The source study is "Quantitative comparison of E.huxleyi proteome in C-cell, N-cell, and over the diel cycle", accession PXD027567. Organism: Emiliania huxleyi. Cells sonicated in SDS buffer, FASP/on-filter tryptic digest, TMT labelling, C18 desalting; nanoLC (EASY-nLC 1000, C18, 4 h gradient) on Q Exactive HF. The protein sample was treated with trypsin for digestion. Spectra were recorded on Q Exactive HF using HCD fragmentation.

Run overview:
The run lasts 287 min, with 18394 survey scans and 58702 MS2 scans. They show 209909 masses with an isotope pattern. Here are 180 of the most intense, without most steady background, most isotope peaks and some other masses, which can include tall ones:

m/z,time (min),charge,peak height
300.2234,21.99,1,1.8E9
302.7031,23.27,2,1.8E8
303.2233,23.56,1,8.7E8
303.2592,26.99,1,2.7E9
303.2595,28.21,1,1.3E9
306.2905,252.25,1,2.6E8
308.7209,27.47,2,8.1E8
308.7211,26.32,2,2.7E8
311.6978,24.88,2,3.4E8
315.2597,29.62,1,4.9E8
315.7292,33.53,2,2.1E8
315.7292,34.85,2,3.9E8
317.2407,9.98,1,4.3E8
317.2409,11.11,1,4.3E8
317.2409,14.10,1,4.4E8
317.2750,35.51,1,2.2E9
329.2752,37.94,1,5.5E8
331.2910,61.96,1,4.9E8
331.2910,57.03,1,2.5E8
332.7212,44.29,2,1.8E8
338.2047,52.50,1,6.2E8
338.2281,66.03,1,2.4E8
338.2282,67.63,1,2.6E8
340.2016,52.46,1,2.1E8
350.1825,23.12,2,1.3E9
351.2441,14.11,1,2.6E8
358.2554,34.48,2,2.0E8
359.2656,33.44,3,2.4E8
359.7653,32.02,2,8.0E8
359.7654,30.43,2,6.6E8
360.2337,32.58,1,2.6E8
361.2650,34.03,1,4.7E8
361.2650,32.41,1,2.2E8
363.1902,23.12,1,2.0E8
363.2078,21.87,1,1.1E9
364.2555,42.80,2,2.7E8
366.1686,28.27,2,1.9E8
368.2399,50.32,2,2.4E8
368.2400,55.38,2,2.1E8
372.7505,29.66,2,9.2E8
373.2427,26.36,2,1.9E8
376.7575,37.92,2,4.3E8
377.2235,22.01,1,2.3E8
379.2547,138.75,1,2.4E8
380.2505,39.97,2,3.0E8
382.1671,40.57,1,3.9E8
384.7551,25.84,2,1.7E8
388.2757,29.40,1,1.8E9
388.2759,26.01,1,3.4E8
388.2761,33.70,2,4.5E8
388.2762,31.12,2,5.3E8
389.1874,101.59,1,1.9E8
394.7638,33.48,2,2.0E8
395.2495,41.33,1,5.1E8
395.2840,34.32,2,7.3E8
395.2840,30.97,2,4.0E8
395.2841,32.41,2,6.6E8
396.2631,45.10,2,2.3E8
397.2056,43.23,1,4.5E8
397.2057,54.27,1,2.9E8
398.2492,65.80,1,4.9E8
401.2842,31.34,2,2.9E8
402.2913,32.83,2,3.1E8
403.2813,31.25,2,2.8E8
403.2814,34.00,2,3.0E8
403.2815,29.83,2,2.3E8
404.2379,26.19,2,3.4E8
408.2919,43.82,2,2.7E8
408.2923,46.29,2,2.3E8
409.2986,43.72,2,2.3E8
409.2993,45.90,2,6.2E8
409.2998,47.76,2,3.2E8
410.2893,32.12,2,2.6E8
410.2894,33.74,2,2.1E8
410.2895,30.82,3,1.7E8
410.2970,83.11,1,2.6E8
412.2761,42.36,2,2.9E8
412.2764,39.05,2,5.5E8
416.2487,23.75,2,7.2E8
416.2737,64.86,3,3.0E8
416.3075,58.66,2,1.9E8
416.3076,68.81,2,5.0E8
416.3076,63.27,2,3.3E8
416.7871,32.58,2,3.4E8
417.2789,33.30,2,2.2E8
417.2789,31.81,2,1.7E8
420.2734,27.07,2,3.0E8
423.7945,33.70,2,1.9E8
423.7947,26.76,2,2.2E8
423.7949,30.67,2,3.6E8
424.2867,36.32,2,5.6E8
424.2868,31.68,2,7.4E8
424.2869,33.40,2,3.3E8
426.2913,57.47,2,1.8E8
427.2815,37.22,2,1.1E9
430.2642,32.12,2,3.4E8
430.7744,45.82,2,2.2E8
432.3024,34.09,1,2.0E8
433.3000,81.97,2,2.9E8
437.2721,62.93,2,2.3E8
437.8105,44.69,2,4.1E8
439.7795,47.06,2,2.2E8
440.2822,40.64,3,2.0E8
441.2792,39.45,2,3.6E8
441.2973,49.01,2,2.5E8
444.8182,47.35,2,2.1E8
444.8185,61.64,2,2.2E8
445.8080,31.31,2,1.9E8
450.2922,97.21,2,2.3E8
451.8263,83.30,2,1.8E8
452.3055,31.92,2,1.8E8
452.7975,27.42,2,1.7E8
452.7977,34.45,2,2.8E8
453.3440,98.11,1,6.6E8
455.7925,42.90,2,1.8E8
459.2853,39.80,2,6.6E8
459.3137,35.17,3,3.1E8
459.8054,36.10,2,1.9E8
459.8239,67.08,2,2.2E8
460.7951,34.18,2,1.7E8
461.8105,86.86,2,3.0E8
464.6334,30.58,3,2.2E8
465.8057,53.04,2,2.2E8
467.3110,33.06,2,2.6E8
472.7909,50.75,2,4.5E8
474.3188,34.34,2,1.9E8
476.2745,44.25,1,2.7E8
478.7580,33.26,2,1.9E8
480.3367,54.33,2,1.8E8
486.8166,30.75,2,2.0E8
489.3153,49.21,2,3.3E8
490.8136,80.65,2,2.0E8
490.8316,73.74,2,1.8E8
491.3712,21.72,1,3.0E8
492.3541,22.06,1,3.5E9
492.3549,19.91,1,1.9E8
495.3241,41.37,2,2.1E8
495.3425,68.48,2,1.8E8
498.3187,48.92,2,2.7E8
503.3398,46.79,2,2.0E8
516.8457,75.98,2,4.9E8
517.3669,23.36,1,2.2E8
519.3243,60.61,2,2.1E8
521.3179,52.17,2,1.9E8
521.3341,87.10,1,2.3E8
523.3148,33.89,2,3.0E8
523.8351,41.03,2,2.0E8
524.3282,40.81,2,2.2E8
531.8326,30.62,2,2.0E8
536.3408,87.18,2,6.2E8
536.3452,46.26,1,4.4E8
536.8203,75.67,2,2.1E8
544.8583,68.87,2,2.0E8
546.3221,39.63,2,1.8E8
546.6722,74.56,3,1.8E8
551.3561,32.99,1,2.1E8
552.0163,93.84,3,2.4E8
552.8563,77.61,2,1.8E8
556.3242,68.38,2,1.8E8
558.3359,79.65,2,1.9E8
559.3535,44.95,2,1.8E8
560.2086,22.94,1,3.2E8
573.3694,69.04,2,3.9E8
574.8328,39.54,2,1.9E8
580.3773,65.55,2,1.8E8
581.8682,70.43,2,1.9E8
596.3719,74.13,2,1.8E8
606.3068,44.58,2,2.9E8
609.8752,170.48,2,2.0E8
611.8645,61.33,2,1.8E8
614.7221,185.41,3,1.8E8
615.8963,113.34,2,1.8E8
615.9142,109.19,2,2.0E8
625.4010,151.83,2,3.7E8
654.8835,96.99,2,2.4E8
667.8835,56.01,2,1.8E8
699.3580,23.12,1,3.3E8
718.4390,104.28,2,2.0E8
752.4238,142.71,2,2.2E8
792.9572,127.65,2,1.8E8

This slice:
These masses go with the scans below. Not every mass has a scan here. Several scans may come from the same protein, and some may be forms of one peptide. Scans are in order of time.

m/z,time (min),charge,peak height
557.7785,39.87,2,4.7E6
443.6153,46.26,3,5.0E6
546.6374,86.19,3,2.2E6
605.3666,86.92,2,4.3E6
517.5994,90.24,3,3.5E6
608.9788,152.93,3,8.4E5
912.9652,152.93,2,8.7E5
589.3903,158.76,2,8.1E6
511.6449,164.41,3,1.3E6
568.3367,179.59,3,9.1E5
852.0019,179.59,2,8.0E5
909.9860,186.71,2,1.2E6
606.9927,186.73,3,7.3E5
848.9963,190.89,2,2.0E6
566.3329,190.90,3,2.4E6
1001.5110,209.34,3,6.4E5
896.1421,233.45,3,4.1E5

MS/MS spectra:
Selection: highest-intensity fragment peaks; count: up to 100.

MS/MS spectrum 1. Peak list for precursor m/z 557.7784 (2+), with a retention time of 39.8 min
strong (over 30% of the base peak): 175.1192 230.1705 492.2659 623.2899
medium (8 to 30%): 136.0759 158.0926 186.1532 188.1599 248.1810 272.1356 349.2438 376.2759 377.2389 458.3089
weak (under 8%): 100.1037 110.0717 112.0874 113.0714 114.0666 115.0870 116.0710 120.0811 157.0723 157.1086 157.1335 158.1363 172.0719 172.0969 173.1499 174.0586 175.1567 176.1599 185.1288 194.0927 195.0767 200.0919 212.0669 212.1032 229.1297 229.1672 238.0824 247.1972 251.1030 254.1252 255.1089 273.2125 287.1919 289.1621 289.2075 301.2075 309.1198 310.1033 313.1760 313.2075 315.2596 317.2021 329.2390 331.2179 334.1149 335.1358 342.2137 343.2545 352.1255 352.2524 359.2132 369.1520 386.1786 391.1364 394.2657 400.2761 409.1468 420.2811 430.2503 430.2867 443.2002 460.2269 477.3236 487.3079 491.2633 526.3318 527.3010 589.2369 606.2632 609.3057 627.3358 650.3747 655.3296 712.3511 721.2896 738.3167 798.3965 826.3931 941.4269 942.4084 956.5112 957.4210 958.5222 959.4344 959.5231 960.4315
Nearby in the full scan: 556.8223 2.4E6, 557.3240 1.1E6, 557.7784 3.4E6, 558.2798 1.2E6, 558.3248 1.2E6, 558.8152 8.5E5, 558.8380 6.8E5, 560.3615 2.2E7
Leading candidate: (tmt)-FDYGNNR
Match probability: 0.99
Runners-up: none
Matched peaks: 175.1192 y(1) | 289.1621 y(2) | 460.2269 y(4) | 623.2899 y(5) | 738.3167 y(6) | 377.2389 b(1) | 492.2659 b(2) | 655.3296 b(3) | 712.3511 b(4) | 826.3931 b(5) | 157.1086 y(1)-H2O | 158.0926 y(1)-NH3 | 272.1356 y(2)-NH3 | 386.1786 y(3)-NH3 | 443.2002 y(4)-NH3 | 606.2632 y(5)-NH3 | 721.2896 y(6)-NH3 | 349.2438 a(1) | 627.3358 a(3) | 798.3965 a(5) | 335.1358 int. YGN | 112.0874 immonium R-NH3 | 120.0811 immonium F | 136.0759 immonium Y | 230.1705 cleaved tag

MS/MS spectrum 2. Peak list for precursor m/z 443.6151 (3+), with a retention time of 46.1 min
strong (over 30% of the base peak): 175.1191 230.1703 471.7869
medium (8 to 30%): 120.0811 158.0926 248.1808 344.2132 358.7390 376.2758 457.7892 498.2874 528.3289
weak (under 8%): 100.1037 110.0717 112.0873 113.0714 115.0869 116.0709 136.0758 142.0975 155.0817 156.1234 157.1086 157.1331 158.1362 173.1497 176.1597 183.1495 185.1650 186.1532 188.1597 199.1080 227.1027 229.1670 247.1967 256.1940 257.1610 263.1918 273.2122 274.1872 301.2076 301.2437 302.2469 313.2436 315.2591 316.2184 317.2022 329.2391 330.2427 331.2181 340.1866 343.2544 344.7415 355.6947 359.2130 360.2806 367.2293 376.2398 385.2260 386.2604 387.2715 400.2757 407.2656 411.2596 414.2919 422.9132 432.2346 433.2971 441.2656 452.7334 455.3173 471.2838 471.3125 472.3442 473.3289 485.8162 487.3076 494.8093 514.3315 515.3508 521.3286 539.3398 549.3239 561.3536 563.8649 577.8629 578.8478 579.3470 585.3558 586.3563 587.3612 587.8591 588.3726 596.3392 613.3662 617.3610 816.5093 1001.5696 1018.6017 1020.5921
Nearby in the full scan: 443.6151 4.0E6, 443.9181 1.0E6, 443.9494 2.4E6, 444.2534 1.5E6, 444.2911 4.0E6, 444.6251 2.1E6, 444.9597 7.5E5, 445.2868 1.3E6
Leading candidate: (tmt)-EK(tmt)PELVR
Match probability: 0.85
Runners-up: none
Matched peaks: 175.1191 y(1) | 274.1872 y(2) | 387.2715 y(3) | 613.3662 y(5) | 485.8162 y(6)²⁺ | 359.2130 b(1) | 358.7390 b(2)²⁺ | 407.2656 b(3)²⁺ | 471.7869 b(4)²⁺ | 528.3289 b(5)²⁺ | 577.8629 b(6)²⁺ | 157.1086 y(1)-H2O | 158.0926 y(1)-NH3 | 257.1610 y(2)-NH3 | 596.3392 y(5)-NH3 | 331.2181 a(1) | 340.1866 int. PEL | 112.0873 immonium R-NH3 | 230.1703 cleaved tag

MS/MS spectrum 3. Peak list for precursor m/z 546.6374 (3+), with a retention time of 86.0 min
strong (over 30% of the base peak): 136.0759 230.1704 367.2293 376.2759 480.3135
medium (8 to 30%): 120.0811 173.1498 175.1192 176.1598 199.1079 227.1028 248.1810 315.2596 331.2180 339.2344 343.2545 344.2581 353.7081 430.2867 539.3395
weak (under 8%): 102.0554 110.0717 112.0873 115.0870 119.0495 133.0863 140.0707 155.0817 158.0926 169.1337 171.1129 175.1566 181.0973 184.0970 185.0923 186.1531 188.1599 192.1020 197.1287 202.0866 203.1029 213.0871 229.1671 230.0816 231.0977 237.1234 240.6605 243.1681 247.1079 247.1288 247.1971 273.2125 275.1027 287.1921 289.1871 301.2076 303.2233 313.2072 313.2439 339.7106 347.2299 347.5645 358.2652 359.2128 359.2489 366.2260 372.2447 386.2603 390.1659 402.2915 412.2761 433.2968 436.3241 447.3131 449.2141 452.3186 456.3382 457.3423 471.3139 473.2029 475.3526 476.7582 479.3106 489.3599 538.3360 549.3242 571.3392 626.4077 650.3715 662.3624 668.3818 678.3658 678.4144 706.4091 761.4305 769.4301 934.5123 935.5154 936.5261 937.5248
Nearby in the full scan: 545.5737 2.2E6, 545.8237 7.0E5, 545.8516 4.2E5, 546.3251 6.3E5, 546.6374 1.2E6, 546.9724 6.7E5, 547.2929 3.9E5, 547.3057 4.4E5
Leading candidate: (tmt)-HLPEYTEYK(tmt)
Match probability: 0.99
Runners-up: none
Matched peaks: 376.2759 y(1) | 539.3395 y(2) | 668.3818 y(3) | 769.4301 y(4) | 367.2293 b(1) | 480.3135 b(2) | 240.6605 b(2)²⁺ | 289.1871 b(3)²⁺ | 706.4091 b(4) | 353.7081 b(4)²⁺ | 358.2652 y(1)-H2O | 359.2489 y(1)-NH3 | 650.3715 y(3)-H2O | 476.7582 b(6)-H2O²⁺ | 339.2344 a(1) | 452.3186 a(2) | 678.4144 a(4) | 390.1659 int. PEY | 102.0554 immonium E | 110.0717 immonium H | 136.0759 immonium Y | 230.1704 cleaved tag

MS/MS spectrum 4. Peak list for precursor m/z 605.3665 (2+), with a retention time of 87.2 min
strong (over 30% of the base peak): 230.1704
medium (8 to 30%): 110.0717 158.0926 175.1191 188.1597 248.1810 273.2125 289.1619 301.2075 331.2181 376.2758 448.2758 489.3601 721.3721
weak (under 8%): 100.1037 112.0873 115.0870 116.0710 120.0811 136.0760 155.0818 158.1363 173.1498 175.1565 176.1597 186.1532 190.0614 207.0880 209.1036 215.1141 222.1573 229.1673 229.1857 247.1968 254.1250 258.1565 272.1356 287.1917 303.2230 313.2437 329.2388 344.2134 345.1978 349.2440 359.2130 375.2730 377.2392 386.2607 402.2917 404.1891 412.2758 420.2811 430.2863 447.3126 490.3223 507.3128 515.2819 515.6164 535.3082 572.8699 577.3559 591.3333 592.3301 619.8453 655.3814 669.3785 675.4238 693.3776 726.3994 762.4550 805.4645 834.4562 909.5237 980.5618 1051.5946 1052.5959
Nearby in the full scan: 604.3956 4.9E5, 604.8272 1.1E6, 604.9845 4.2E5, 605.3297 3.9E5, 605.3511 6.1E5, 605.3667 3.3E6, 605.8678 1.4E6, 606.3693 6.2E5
Leading candidate: (tmt)-AFSGEIK(tmt)
Match probability: 0.99
Runners-up: none
Matched peaks: 376.2758 y(1) | 489.3601 y(2) | 675.4238 y(4) | 762.4550 y(5) | 909.5237 y(6) | 301.2075 b(1) | 448.2758 b(2) | 535.3082 b(3) | 592.3301 b(4) | 721.3721 b(5) | 834.4562 b(6) | 273.2125 a(1) | 420.2811 a(2) | 507.3128 a(3) | 693.3776 a(5) | 120.0811 immonium F | 230.1704 cleaved tag

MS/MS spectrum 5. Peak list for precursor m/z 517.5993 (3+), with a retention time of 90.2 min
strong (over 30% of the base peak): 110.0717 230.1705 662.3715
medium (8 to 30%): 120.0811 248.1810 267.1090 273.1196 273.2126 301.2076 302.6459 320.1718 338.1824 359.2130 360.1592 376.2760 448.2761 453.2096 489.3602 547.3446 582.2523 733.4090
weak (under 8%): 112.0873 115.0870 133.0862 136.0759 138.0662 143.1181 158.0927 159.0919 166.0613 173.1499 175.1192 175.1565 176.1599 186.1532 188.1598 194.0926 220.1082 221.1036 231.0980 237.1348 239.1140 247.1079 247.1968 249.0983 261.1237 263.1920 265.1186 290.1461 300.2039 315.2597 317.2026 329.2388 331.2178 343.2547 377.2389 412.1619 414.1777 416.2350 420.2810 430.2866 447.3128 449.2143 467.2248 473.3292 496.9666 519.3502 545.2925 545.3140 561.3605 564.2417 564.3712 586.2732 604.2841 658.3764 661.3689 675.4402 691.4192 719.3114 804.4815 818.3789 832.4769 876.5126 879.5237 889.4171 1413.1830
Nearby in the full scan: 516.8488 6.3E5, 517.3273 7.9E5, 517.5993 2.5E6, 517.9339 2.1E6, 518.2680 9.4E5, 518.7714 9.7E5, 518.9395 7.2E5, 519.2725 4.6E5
Leading candidate: (tmt)-AFVDAVHEYRD
Match probability: 0.99
Runners-up: none
Matched peaks: 290.1461 y(2) | 453.2096 y(3) | 582.2523 y(4) | 719.3114 y(5) | 360.1592 y(5)²⁺ | 818.3789 y(6) | 889.4171 y(7) | 301.2076 b(1) | 448.2761 b(2) | 547.3446 b(3) | 662.3715 b(4) | 733.4090 b(5) | 832.4769 b(6) | 273.1196 y(2)-NH3 | 564.2417 y(4)-H2O | 273.2126 a(1) | 420.2810 a(2) | 519.3502 a(3) | 804.4815 a(6) | 237.1348 int. VH | 239.1140 int. HE-CO | 249.0983 int. HE-H2O | 267.1090 int. HE | 320.1718 int. YR | 449.2143 int. EYR | 586.2732 int. HEYR | 110.0717 immonium H | 112.0873 immonium R-NH3 | 120.0811 immonium F | 136.0759 immonium Y | 230.1705 cleaved tag

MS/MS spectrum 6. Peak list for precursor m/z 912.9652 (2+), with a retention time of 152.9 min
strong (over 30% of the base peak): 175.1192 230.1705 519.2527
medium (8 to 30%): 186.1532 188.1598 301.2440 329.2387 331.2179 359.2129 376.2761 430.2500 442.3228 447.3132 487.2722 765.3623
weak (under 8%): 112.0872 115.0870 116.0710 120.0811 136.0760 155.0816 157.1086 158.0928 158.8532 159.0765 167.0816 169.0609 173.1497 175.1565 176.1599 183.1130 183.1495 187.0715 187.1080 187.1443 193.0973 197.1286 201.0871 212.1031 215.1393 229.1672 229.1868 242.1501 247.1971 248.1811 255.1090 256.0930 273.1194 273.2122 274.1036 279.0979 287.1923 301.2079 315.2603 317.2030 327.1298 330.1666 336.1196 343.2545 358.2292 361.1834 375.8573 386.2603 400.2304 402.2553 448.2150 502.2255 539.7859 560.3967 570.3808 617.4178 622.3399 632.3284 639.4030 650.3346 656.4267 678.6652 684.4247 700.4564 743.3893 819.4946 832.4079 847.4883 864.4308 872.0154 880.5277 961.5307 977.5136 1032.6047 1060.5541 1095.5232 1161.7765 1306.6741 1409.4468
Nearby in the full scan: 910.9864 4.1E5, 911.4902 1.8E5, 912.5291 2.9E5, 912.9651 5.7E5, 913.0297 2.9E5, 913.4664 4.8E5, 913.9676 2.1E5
Leading candidate: (tmt)-EAGYDVLTLDASADR
Match probability: 0.99
Runners-up: none
Matched peaks: 175.1192 y(1) | 361.1834 y(3) | 448.2150 y(4) | 519.2527 y(5) | 359.2129 b(1) | 430.2500 b(2) | 487.2722 b(3) | 650.3346 b(4) | 765.3623 b(5) | 864.4308 b(6) | 977.5136 b(7) | 1306.6741 b(10) | 157.1086 y(1)-H2O | 158.0928 y(1)-NH3 | 273.1194 y(2)-NH3 | 502.2255 y(5)-NH3 | 632.3284 b(4)-H2O | 331.2179 a(1) | 402.2553 a(2) | 622.3399 a(4) | 256.0930 int. DAS-H2O | 274.1036 int. DAS | 330.1666 int. TLD | 336.1196 int. GYD | 112.0872 immonium R-NH3 | 136.0760 immonium Y | 230.1705 cleaved tag

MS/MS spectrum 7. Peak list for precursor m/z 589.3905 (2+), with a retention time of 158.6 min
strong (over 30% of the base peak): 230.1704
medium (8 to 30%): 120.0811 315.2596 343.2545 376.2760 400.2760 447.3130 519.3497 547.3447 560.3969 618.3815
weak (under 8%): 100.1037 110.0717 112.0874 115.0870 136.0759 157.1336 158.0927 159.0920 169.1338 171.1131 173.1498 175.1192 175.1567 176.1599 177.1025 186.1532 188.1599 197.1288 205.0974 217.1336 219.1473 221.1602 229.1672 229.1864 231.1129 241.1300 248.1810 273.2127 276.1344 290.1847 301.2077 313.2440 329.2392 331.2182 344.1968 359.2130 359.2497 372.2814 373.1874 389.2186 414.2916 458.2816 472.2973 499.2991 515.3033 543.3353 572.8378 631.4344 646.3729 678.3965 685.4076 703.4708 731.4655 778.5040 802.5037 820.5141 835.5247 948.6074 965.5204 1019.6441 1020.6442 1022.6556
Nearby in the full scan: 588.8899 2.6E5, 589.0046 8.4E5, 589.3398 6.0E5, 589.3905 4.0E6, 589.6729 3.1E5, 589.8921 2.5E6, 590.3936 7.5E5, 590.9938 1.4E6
Leading candidate: (tmt)-LGFALAK(tmt)
Match probability: 0.99
Runners-up: none
Matched peaks: 376.2760 y(1) | 447.3130 y(2) | 560.3969 y(3) | 631.4344 y(4) | 778.5040 y(5) | 835.5247 y(6) | 343.2545 b(1) | 400.2760 b(2) | 547.3447 b(3) | 618.3815 b(4) | 731.4655 b(5) | 802.5037 b(6) | 359.2497 y(1)-NH3 | 315.2596 a(1) | 372.2814 a(2) | 519.3497 a(3) | 703.4708 a(5) | 177.1025 int. GF-CO | 205.0974 int. GF | 276.1344 int. GFA | 389.2186 int. GFAL | 120.0811 immonium F | 230.1704 cleaved tag

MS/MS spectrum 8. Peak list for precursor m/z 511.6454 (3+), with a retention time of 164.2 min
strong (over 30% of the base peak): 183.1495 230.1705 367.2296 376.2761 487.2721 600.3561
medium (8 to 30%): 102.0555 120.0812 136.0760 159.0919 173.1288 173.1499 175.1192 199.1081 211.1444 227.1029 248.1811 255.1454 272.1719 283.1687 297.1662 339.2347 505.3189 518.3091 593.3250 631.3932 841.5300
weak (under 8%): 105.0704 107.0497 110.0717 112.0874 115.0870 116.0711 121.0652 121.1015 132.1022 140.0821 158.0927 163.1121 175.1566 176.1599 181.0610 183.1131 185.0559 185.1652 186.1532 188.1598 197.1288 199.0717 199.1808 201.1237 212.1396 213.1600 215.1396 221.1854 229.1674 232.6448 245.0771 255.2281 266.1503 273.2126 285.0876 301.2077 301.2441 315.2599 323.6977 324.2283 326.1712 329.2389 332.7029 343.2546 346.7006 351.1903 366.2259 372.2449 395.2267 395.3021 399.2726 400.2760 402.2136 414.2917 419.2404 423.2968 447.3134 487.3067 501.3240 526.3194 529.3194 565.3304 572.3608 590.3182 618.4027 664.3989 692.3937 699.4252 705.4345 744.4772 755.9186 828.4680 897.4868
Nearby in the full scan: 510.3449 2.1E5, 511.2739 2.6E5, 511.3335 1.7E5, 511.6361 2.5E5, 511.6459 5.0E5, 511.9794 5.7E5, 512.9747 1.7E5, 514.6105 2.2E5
Leading candidate: (tmt)-HPEVPLLVFPR
Match probability: 0.99
Runners-up: none
Matched peaks: 175.1192 y(1) | 272.1719 y(2) | 419.2404 y(3) | 518.3091 y(4) | 631.3932 y(5) | 744.4772 y(6) | 841.5300 y(7) | 367.2296 b(1) | 232.6448 b(2)²⁺ | 593.3250 b(3) | 297.1662 b(3)²⁺ | 692.3937 b(4) | 346.7006 b(4)²⁺ | 395.2267 b(5)²⁺ | 158.0927 y(1)-NH3 | 255.1454 y(2)-NH3 | 402.2136 y(3)-NH3 | 526.3194 y(9)-H2O²⁺ | 339.2347 a(1) | 565.3304 a(3) | 664.3989 a(4) | 324.2283 int. PLL | 326.1712 int. PEV | 423.2968 int. VPLL | 102.0555 immonium E | 110.0717 immonium H | 112.0874 immonium R-NH3 | 120.0812 immonium F | 230.1705 cleaved tag

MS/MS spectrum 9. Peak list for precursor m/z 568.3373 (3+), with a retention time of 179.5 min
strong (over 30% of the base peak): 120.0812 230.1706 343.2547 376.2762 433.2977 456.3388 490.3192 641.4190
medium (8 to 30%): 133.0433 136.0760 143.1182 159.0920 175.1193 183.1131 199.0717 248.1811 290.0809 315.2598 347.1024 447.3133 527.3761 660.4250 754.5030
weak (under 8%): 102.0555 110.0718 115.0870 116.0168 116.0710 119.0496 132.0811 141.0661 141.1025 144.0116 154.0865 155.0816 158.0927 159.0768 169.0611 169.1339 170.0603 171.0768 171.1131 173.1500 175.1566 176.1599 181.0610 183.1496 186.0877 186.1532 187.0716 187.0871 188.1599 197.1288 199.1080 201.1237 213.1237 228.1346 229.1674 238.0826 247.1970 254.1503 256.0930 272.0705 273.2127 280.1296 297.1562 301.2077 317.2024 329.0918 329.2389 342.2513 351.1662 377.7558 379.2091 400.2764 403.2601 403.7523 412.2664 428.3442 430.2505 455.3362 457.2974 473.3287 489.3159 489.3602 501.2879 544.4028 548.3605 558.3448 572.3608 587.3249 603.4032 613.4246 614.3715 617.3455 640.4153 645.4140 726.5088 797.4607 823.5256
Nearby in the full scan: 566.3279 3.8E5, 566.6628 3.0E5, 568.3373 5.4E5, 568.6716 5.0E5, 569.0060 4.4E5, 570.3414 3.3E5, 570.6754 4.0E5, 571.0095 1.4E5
Leading candidate: (tmt)-LIANLC(cam)EGLGGK(tmt)
Match probability: 0.99
Runners-up: none
Matched peaks: 376.2762 y(1) | 433.2977 y(2) | 490.3192 y(3) | 603.4032 y(4) | 660.4250 y(5) | 343.2547 b(1) | 456.3388 b(2) | 527.3761 b(3) | 641.4190 b(4) | 754.5030 b(5) | 315.2598 a(1) | 428.3442 a(2) | 613.4246 a(4) | 726.5088 a(5) | 228.1346 int. GLG | 329.0918 int. C(cam)EG-H2O | 347.1024 int. C(cam)EG | 102.0555 immonium E | 133.0433 immonium C(cam) | 230.1706 cleaved tag

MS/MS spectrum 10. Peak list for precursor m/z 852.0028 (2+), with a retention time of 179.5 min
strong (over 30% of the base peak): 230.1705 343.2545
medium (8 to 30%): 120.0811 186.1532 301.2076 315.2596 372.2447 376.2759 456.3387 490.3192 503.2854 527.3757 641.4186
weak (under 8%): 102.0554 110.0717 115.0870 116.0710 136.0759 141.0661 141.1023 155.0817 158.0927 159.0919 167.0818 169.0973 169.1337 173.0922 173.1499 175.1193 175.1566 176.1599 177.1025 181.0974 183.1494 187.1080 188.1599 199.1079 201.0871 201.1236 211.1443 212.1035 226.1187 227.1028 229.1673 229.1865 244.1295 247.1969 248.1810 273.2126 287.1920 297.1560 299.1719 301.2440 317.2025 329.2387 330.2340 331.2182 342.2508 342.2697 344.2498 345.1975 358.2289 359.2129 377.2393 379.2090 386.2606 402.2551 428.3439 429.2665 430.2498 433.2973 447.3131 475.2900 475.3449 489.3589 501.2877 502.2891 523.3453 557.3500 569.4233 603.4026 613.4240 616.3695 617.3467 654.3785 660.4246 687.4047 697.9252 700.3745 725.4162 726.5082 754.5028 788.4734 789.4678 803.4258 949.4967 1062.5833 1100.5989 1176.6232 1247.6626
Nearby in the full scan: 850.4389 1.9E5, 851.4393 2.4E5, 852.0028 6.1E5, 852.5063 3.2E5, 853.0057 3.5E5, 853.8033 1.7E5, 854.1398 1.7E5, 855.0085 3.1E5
Same neutral mass as scan 9, in a different charge state and at about the same time. Recurring here: that scan's b(3), b(4), b(5), y(1), y(2), y(3), y(4) and y(5).
Leading candidate: (tmt)-LIANLC(cam)EGLGGK(tmt)
Match probability: 0.99
Runners-up: none
Matched peaks: 376.2759 y(1) | 433.2973 y(2) | 490.3192 y(3) | 603.4026 y(4) | 660.4246 y(5) | 789.4678 y(6) | 949.4967 y(7) | 1062.5833 y(8) | 1176.6232 y(9) | 1247.6626 y(10) | 343.2545 b(1) | 456.3387 b(2) | 527.3757 b(3) | 641.4186 b(4) | 754.5028 b(5) | 1100.5989 b(8) | 315.2596 a(1) | 428.3439 a(2) | 613.4240 a(4) | 726.5082 a(5) | 299.1719 int. IAN | 102.0554 immonium E | 230.1705 cleaved tag

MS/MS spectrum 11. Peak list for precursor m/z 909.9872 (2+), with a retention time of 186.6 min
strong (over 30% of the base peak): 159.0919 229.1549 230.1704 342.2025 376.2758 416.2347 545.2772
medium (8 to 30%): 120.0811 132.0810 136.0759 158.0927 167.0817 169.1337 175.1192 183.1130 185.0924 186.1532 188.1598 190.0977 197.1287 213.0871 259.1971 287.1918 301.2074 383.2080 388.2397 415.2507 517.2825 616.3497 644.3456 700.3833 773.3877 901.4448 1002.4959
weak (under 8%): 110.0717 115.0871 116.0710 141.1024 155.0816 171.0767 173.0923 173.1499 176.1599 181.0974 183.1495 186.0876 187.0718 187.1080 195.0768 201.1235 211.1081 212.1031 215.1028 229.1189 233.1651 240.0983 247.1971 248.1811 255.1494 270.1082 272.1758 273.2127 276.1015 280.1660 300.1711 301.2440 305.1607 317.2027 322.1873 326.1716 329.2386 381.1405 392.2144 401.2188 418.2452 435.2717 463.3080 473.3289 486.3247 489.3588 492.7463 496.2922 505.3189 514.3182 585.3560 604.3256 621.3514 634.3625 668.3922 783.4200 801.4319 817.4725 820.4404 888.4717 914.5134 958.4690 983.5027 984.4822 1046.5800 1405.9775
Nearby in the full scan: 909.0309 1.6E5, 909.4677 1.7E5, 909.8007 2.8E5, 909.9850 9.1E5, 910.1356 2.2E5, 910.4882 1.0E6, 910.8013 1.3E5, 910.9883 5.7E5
Leading candidate: (tmt)-GEEVEQTPVWLFR
Match probability: 0.99
Runners-up: none
Matched peaks: 175.1192 y(1) | 322.1873 y(2) | 435.2717 y(3) | 621.3514 y(4) | 817.4725 y(6) | 1046.5800 y(8) | 287.1918 b(1) | 416.2347 b(2) | 545.2772 b(3) | 644.3456 b(4) | 773.3877 b(5) | 901.4448 b(6) | 1002.4959 b(7) | 158.0927 y(1)-NH3 | 305.1607 y(2)-NH3 | 418.2452 y(3)-NH3 | 604.3256 y(4)-NH3 | 984.4822 b(7)-H2O | 259.1971 a(1) | 388.2397 a(2) | 517.2825 a(3) | 616.3497 a(4) | 383.2080 int. PVW | 496.2922 int. PVWL | 120.0811 immonium F | 159.0919 immonium W | 230.1704 cleaved tag

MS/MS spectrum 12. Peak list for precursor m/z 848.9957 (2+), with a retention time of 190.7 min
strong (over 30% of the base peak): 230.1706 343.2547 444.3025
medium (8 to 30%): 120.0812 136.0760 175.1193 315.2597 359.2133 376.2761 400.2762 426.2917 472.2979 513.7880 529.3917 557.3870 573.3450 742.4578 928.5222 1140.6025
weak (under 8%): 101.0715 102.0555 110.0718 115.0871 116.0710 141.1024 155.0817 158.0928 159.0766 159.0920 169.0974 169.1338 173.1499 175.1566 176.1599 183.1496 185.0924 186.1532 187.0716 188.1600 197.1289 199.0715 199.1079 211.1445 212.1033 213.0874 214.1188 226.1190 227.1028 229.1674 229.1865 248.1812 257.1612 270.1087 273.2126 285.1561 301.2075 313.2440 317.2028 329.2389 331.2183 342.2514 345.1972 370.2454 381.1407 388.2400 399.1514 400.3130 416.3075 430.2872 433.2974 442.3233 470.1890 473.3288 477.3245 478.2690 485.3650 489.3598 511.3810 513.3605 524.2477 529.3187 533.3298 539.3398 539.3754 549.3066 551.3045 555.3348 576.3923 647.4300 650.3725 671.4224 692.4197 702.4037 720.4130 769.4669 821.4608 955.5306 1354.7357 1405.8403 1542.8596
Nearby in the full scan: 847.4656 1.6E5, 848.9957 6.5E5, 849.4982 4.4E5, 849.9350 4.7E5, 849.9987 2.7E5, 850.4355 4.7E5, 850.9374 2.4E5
Leading candidate: (tmt)-LTIPDGEAAAAALVR
Match probability: 0.99
Runners-up: none
Matched peaks: 175.1193 y(1) | 671.4224 y(7) | 742.4578 y(8) | 928.5222 y(10) | 1140.6025 y(12) | 1354.7357 y(14) | 343.2547 b(1) | 444.3025 b(2) | 557.3870 b(3) | 769.4669 b(5) | 955.5306 b(7) | 158.0928 y(1)-NH3 | 257.1612 y(2)-NH3 | 370.2454 y(3)-NH3 | 426.2917 b(2)-H2O | 539.3754 b(3)-H2O | 315.2597 a(1) | 416.3075 a(2) | 529.3917 a(3) | 214.1188 int. AAA | 270.1087 int. PDG | 285.1561 int. AAAA | 399.1514 int. PDGE | 470.1890 int. PDGEA | 102.0555 immonium E | 230.1706 cleaved tag

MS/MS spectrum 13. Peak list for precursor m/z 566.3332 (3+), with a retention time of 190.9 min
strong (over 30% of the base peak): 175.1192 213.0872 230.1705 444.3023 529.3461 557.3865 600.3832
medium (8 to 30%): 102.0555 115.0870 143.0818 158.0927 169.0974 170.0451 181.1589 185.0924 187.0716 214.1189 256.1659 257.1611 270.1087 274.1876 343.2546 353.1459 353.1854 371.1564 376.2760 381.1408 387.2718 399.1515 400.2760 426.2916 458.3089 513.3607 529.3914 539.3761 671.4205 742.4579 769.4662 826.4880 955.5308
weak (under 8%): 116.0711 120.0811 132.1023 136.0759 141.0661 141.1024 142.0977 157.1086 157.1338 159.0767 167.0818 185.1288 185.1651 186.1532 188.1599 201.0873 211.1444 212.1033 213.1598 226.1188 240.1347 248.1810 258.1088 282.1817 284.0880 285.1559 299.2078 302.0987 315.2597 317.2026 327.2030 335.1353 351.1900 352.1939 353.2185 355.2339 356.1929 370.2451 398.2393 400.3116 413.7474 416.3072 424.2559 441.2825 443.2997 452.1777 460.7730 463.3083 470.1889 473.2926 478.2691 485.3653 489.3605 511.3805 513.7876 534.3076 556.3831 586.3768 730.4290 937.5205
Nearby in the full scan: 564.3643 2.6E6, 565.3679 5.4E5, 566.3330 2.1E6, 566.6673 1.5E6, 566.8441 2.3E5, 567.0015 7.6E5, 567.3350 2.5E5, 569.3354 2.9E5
The same neutral mass as scan 12, in a different charge state and at about the same time. The peaks in common include scan 12's b(1), b(2), b(3), b(5), b(7), y(1), y(7) and y(8).
Leading candidate: (tmt)-LTIPDGEAAAAALVR
Match probability: 0.99
Runners-up: none
Matched peaks: 175.1192 y(1) | 274.1876 y(2) | 387.2718 y(3) | 458.3089 y(4) | 529.3461 y(5) | 600.3832 y(6) | 671.4205 y(7) | 742.4579 y(8) | 343.2546 b(1) | 444.3023 b(2) | 557.3865 b(3) | 769.4662 b(5) | 826.4880 b(6) | 955.5308 b(7) | 157.1086 y(1)-H2O | 158.0927 y(1)-NH3 | 257.1611 y(2)-NH3 | 370.2451 y(3)-NH3 | 441.2825 y(4)-NH3 | 426.2916 b(2)-H2O | 539.3761 b(3)-H2O | 937.5205 b(7)-H2O | 315.2597 a(1) | 416.3072 a(2) | 529.3914 a(3) | 115.0870 int. AA-CO | 143.0818 int. AA | 157.1338 int. AL-CO | 159.0767 int. GE-CO | 185.0924 int. PD-CO | 185.1288 int. AL | 185.1651 int. LV-CO | 187.0716 int. GE | 201.0873 int. EA | 211.1444 int. IP | 213.0872 int. PD | 213.1598 int. LV | 214.1189 int. AAA | 256.1659 int. AAL | 258.1088 int. GEA | 270.1087 int. PDG | 284.0880 int. DGE-H2O | 285.1559 int. AAAA | 302.0987 int. DGE | 327.2030 int. AAAL | 355.2339 int. AALV | 399.1515 int. PDGE | 470.1889 int. PDGEA | 102.0555 immonium E | 230.1705 cleaved tag

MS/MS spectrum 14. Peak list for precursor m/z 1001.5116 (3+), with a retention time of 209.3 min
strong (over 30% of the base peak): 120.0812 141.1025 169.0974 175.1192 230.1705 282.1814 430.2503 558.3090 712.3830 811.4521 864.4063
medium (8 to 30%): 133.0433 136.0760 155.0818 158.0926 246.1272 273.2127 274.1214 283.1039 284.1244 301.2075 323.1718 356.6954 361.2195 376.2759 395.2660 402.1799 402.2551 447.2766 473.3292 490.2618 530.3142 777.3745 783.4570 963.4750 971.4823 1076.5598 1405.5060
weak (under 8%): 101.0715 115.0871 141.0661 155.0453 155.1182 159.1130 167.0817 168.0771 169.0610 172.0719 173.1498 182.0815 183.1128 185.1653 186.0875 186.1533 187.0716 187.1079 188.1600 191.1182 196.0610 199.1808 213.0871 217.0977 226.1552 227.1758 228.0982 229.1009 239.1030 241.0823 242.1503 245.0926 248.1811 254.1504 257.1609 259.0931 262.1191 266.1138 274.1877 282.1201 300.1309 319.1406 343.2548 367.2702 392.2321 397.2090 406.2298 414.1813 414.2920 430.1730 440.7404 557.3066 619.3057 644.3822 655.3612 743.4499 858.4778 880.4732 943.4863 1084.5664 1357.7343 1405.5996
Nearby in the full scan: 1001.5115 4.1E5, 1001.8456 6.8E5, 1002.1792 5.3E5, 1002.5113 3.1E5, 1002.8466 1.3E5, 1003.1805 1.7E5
Leading candidate: (tmt)-AEQPGVC(cam)LQGNFDPALLVSGTEESVR
Match probability: 0.99
Runners-up: none
Matched peaks: 175.1192 y(1) | 274.1877 y(2) | 361.2195 y(3) | 490.2618 y(4) | 619.3057 y(5) | 777.3745 y(7) | 864.4063 y(8) | 963.4750 y(9) | 1076.5598 y(10) | 1357.7343 y(13) | 301.2075 b(1) | 430.2503 b(2) | 558.3090 b(3) | 655.3612 b(4) | 712.3830 b(5) | 811.4521 b(6) | 971.4823 b(7) | 1084.5664 b(8) | 158.0926 y(1)-NH3 | 257.1609 y(2)-NH3 | 273.2127 a(1) | 402.2551 a(2) | 530.3142 a(3) | 783.4570 a(6) | 943.4863 a(7) | 141.1025 int. PA-CO | 155.0818 int. PG | 159.1130 int. VS-CO | 169.0974 int. PA | 172.0719 int. GN | 186.0875 int. QG | 187.1079 int. VS | 199.1808 int. LL-CO | 213.0871 int. DP | 227.1758 int. LL | 241.0823 int. EE-H2O | 242.1503 int. LQ | 246.1272 int. C(cam)L-CO | 254.1504 int. PGV | 259.0931 int. EE | 262.1191 int. NF | 274.1214 int. C(cam)L | 282.1814 int. PAL | 284.1244 int. DPA | 300.1309 int. QGN | 319.1406 int. GNF | 395.2660 int. PALL | 397.2090 int. DPAL | 402.1799 int. C(cam)LQ | 414.1813 int. PGVC(cam) | 101.0715 immonium Q | 120.0812 immonium F | 133.0433 immonium C(cam) | 230.1705 cleaved tag

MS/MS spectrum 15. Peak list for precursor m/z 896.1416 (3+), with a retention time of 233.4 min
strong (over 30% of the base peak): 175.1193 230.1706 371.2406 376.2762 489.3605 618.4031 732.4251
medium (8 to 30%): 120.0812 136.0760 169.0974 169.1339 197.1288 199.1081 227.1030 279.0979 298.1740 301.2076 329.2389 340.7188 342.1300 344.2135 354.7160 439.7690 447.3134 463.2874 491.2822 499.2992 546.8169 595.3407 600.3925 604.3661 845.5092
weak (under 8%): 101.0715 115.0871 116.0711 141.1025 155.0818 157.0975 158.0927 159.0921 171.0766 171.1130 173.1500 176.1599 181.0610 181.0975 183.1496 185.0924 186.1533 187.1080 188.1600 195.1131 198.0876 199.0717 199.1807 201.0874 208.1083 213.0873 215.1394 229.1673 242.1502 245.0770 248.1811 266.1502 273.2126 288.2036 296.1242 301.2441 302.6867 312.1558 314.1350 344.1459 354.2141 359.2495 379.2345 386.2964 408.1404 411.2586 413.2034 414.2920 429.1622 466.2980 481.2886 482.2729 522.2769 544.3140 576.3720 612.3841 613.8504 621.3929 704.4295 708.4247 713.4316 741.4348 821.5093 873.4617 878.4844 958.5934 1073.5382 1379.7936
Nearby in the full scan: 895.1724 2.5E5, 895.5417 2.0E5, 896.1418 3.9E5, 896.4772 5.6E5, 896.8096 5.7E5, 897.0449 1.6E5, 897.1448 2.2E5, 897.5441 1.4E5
Leading candidate: (tmt)-NFLQLLQSPEDVAEC(cam)TLQPVR
Match probability: 0.99
Runners-up: none
Matched peaks: 175.1193 y(1) | 371.2406 y(3) | 499.2992 y(4) | 612.3841 y(5) | 713.4316 y(6) | 873.4617 y(7) | 1073.5382 y(9) | 344.2135 b(1) | 491.2822 b(2) | 604.3661 b(3) | 732.4251 b(4) | 845.5092 b(5) | 958.5934 b(6) | 158.0927 y(1)-NH3 | 354.2141 y(3)-NH3 | 481.2886 y(4)-H2O | 482.2729 y(4)-NH3 | 463.2874 a(2) | 576.3720 a(3) | 704.4295 a(4) | 296.1242 int. SPE-H2O | 314.1350 int. SPE | 342.1300 int. PED | 344.1459 int. EDV | 429.1622 int. SPED | 101.0715 immonium Q | 120.0812 immonium F | 230.1706 cleaved tag

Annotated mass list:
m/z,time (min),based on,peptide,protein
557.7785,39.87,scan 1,(tmt)-FDYGNNR,Peptidase A1 domain-containing protein (R1BK59)
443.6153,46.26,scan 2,(tmt)-EK(tmt)PELVR,Uroporphyrinogen decarboxylase (A0A7S3W3H8)
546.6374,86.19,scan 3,(tmt)-HLPEYTEYK(tmt),Uroporphyrinogen decarboxylase (A0A7S3W3H8)
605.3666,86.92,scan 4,(tmt)-AFSGEIK(tmt),Peptidase A1 domain-containing protein (R1BK59)
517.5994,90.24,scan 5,(tmt)-AFVDAVHEYRD,Uroporphyrinogen decarboxylase (A0A7S3W3H8)
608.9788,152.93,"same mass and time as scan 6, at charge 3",(tmt)-EAGYDVLTLDASADR,Uroporphyrinogen decarboxylase (A0A7S3W3H8)
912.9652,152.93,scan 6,(tmt)-EAGYDVLTLDASADR,Uroporphyrinogen decarboxylase (A0A7S3W3H8)
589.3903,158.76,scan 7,(tmt)-LGFALAK(tmt),Peptidase A1 domain-containing protein (R1BK59)
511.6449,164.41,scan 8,(tmt)-HPEVPLLVFPR,Uroporphyrinogen decarboxylase (A0A7S3W3H8)
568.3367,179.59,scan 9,(tmt)-LIANLC(cam)EGLGGK(tmt),Uroporphyrinogen decarboxylase (A0A7S3W3H8)
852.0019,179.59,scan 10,(tmt)-LIANLC(cam)EGLGGK(tmt),Uroporphyrinogen decarboxylase (A0A7S3W3H8)
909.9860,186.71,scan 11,(tmt)-GEEVEQTPVWLFR,Uroporphyrinogen decarboxylase (A0A7S3W3H8)
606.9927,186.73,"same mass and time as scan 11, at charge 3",(tmt)-GEEVEQTPVWLFR,Uroporphyrinogen decarboxylase (A0A7S3W3H8)
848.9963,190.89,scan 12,(tmt)-LTIPDGEAAAAALVR,Uroporphyrinogen decarboxylase (A0A7S3W3H8)
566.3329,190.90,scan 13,(tmt)-LTIPDGEAAAAALVR,Uroporphyrinogen decarboxylase (A0A7S3W3H8)
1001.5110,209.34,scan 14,(tmt)-AEQPGVC(cam)LQGNFDPALLVSGTEESVR,Uroporphyrinogen decarboxylase (A0A7S3W3H8)
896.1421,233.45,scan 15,(tmt)-NFLQLLQSPEDVAEC(cam)TLQPVR,Uroporphyrinogen decarboxylase (A0A7S3W3H8)

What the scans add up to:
- Scans 1, 4 and 7: 3 peptides of Peptidase A1 domain-containing protein (EMIHUDRAFT_358471, R1BK59). These scans cover residues 225-231 and 310-323 of its 323 residues.
- Scans 2, 3, 5, 6, 8, 9, 10, 11, 12, 13, 14 and 15: 10 peptides of Uroporphyrinogen decarboxylase (EHUX00137_LOCUS8124, A0A7S3W3H8). These scans cover residues 55-67, 72-80, 86-106, 153-167, 287-297, 308-322, 327-352 and 367-396 of its 396 residues.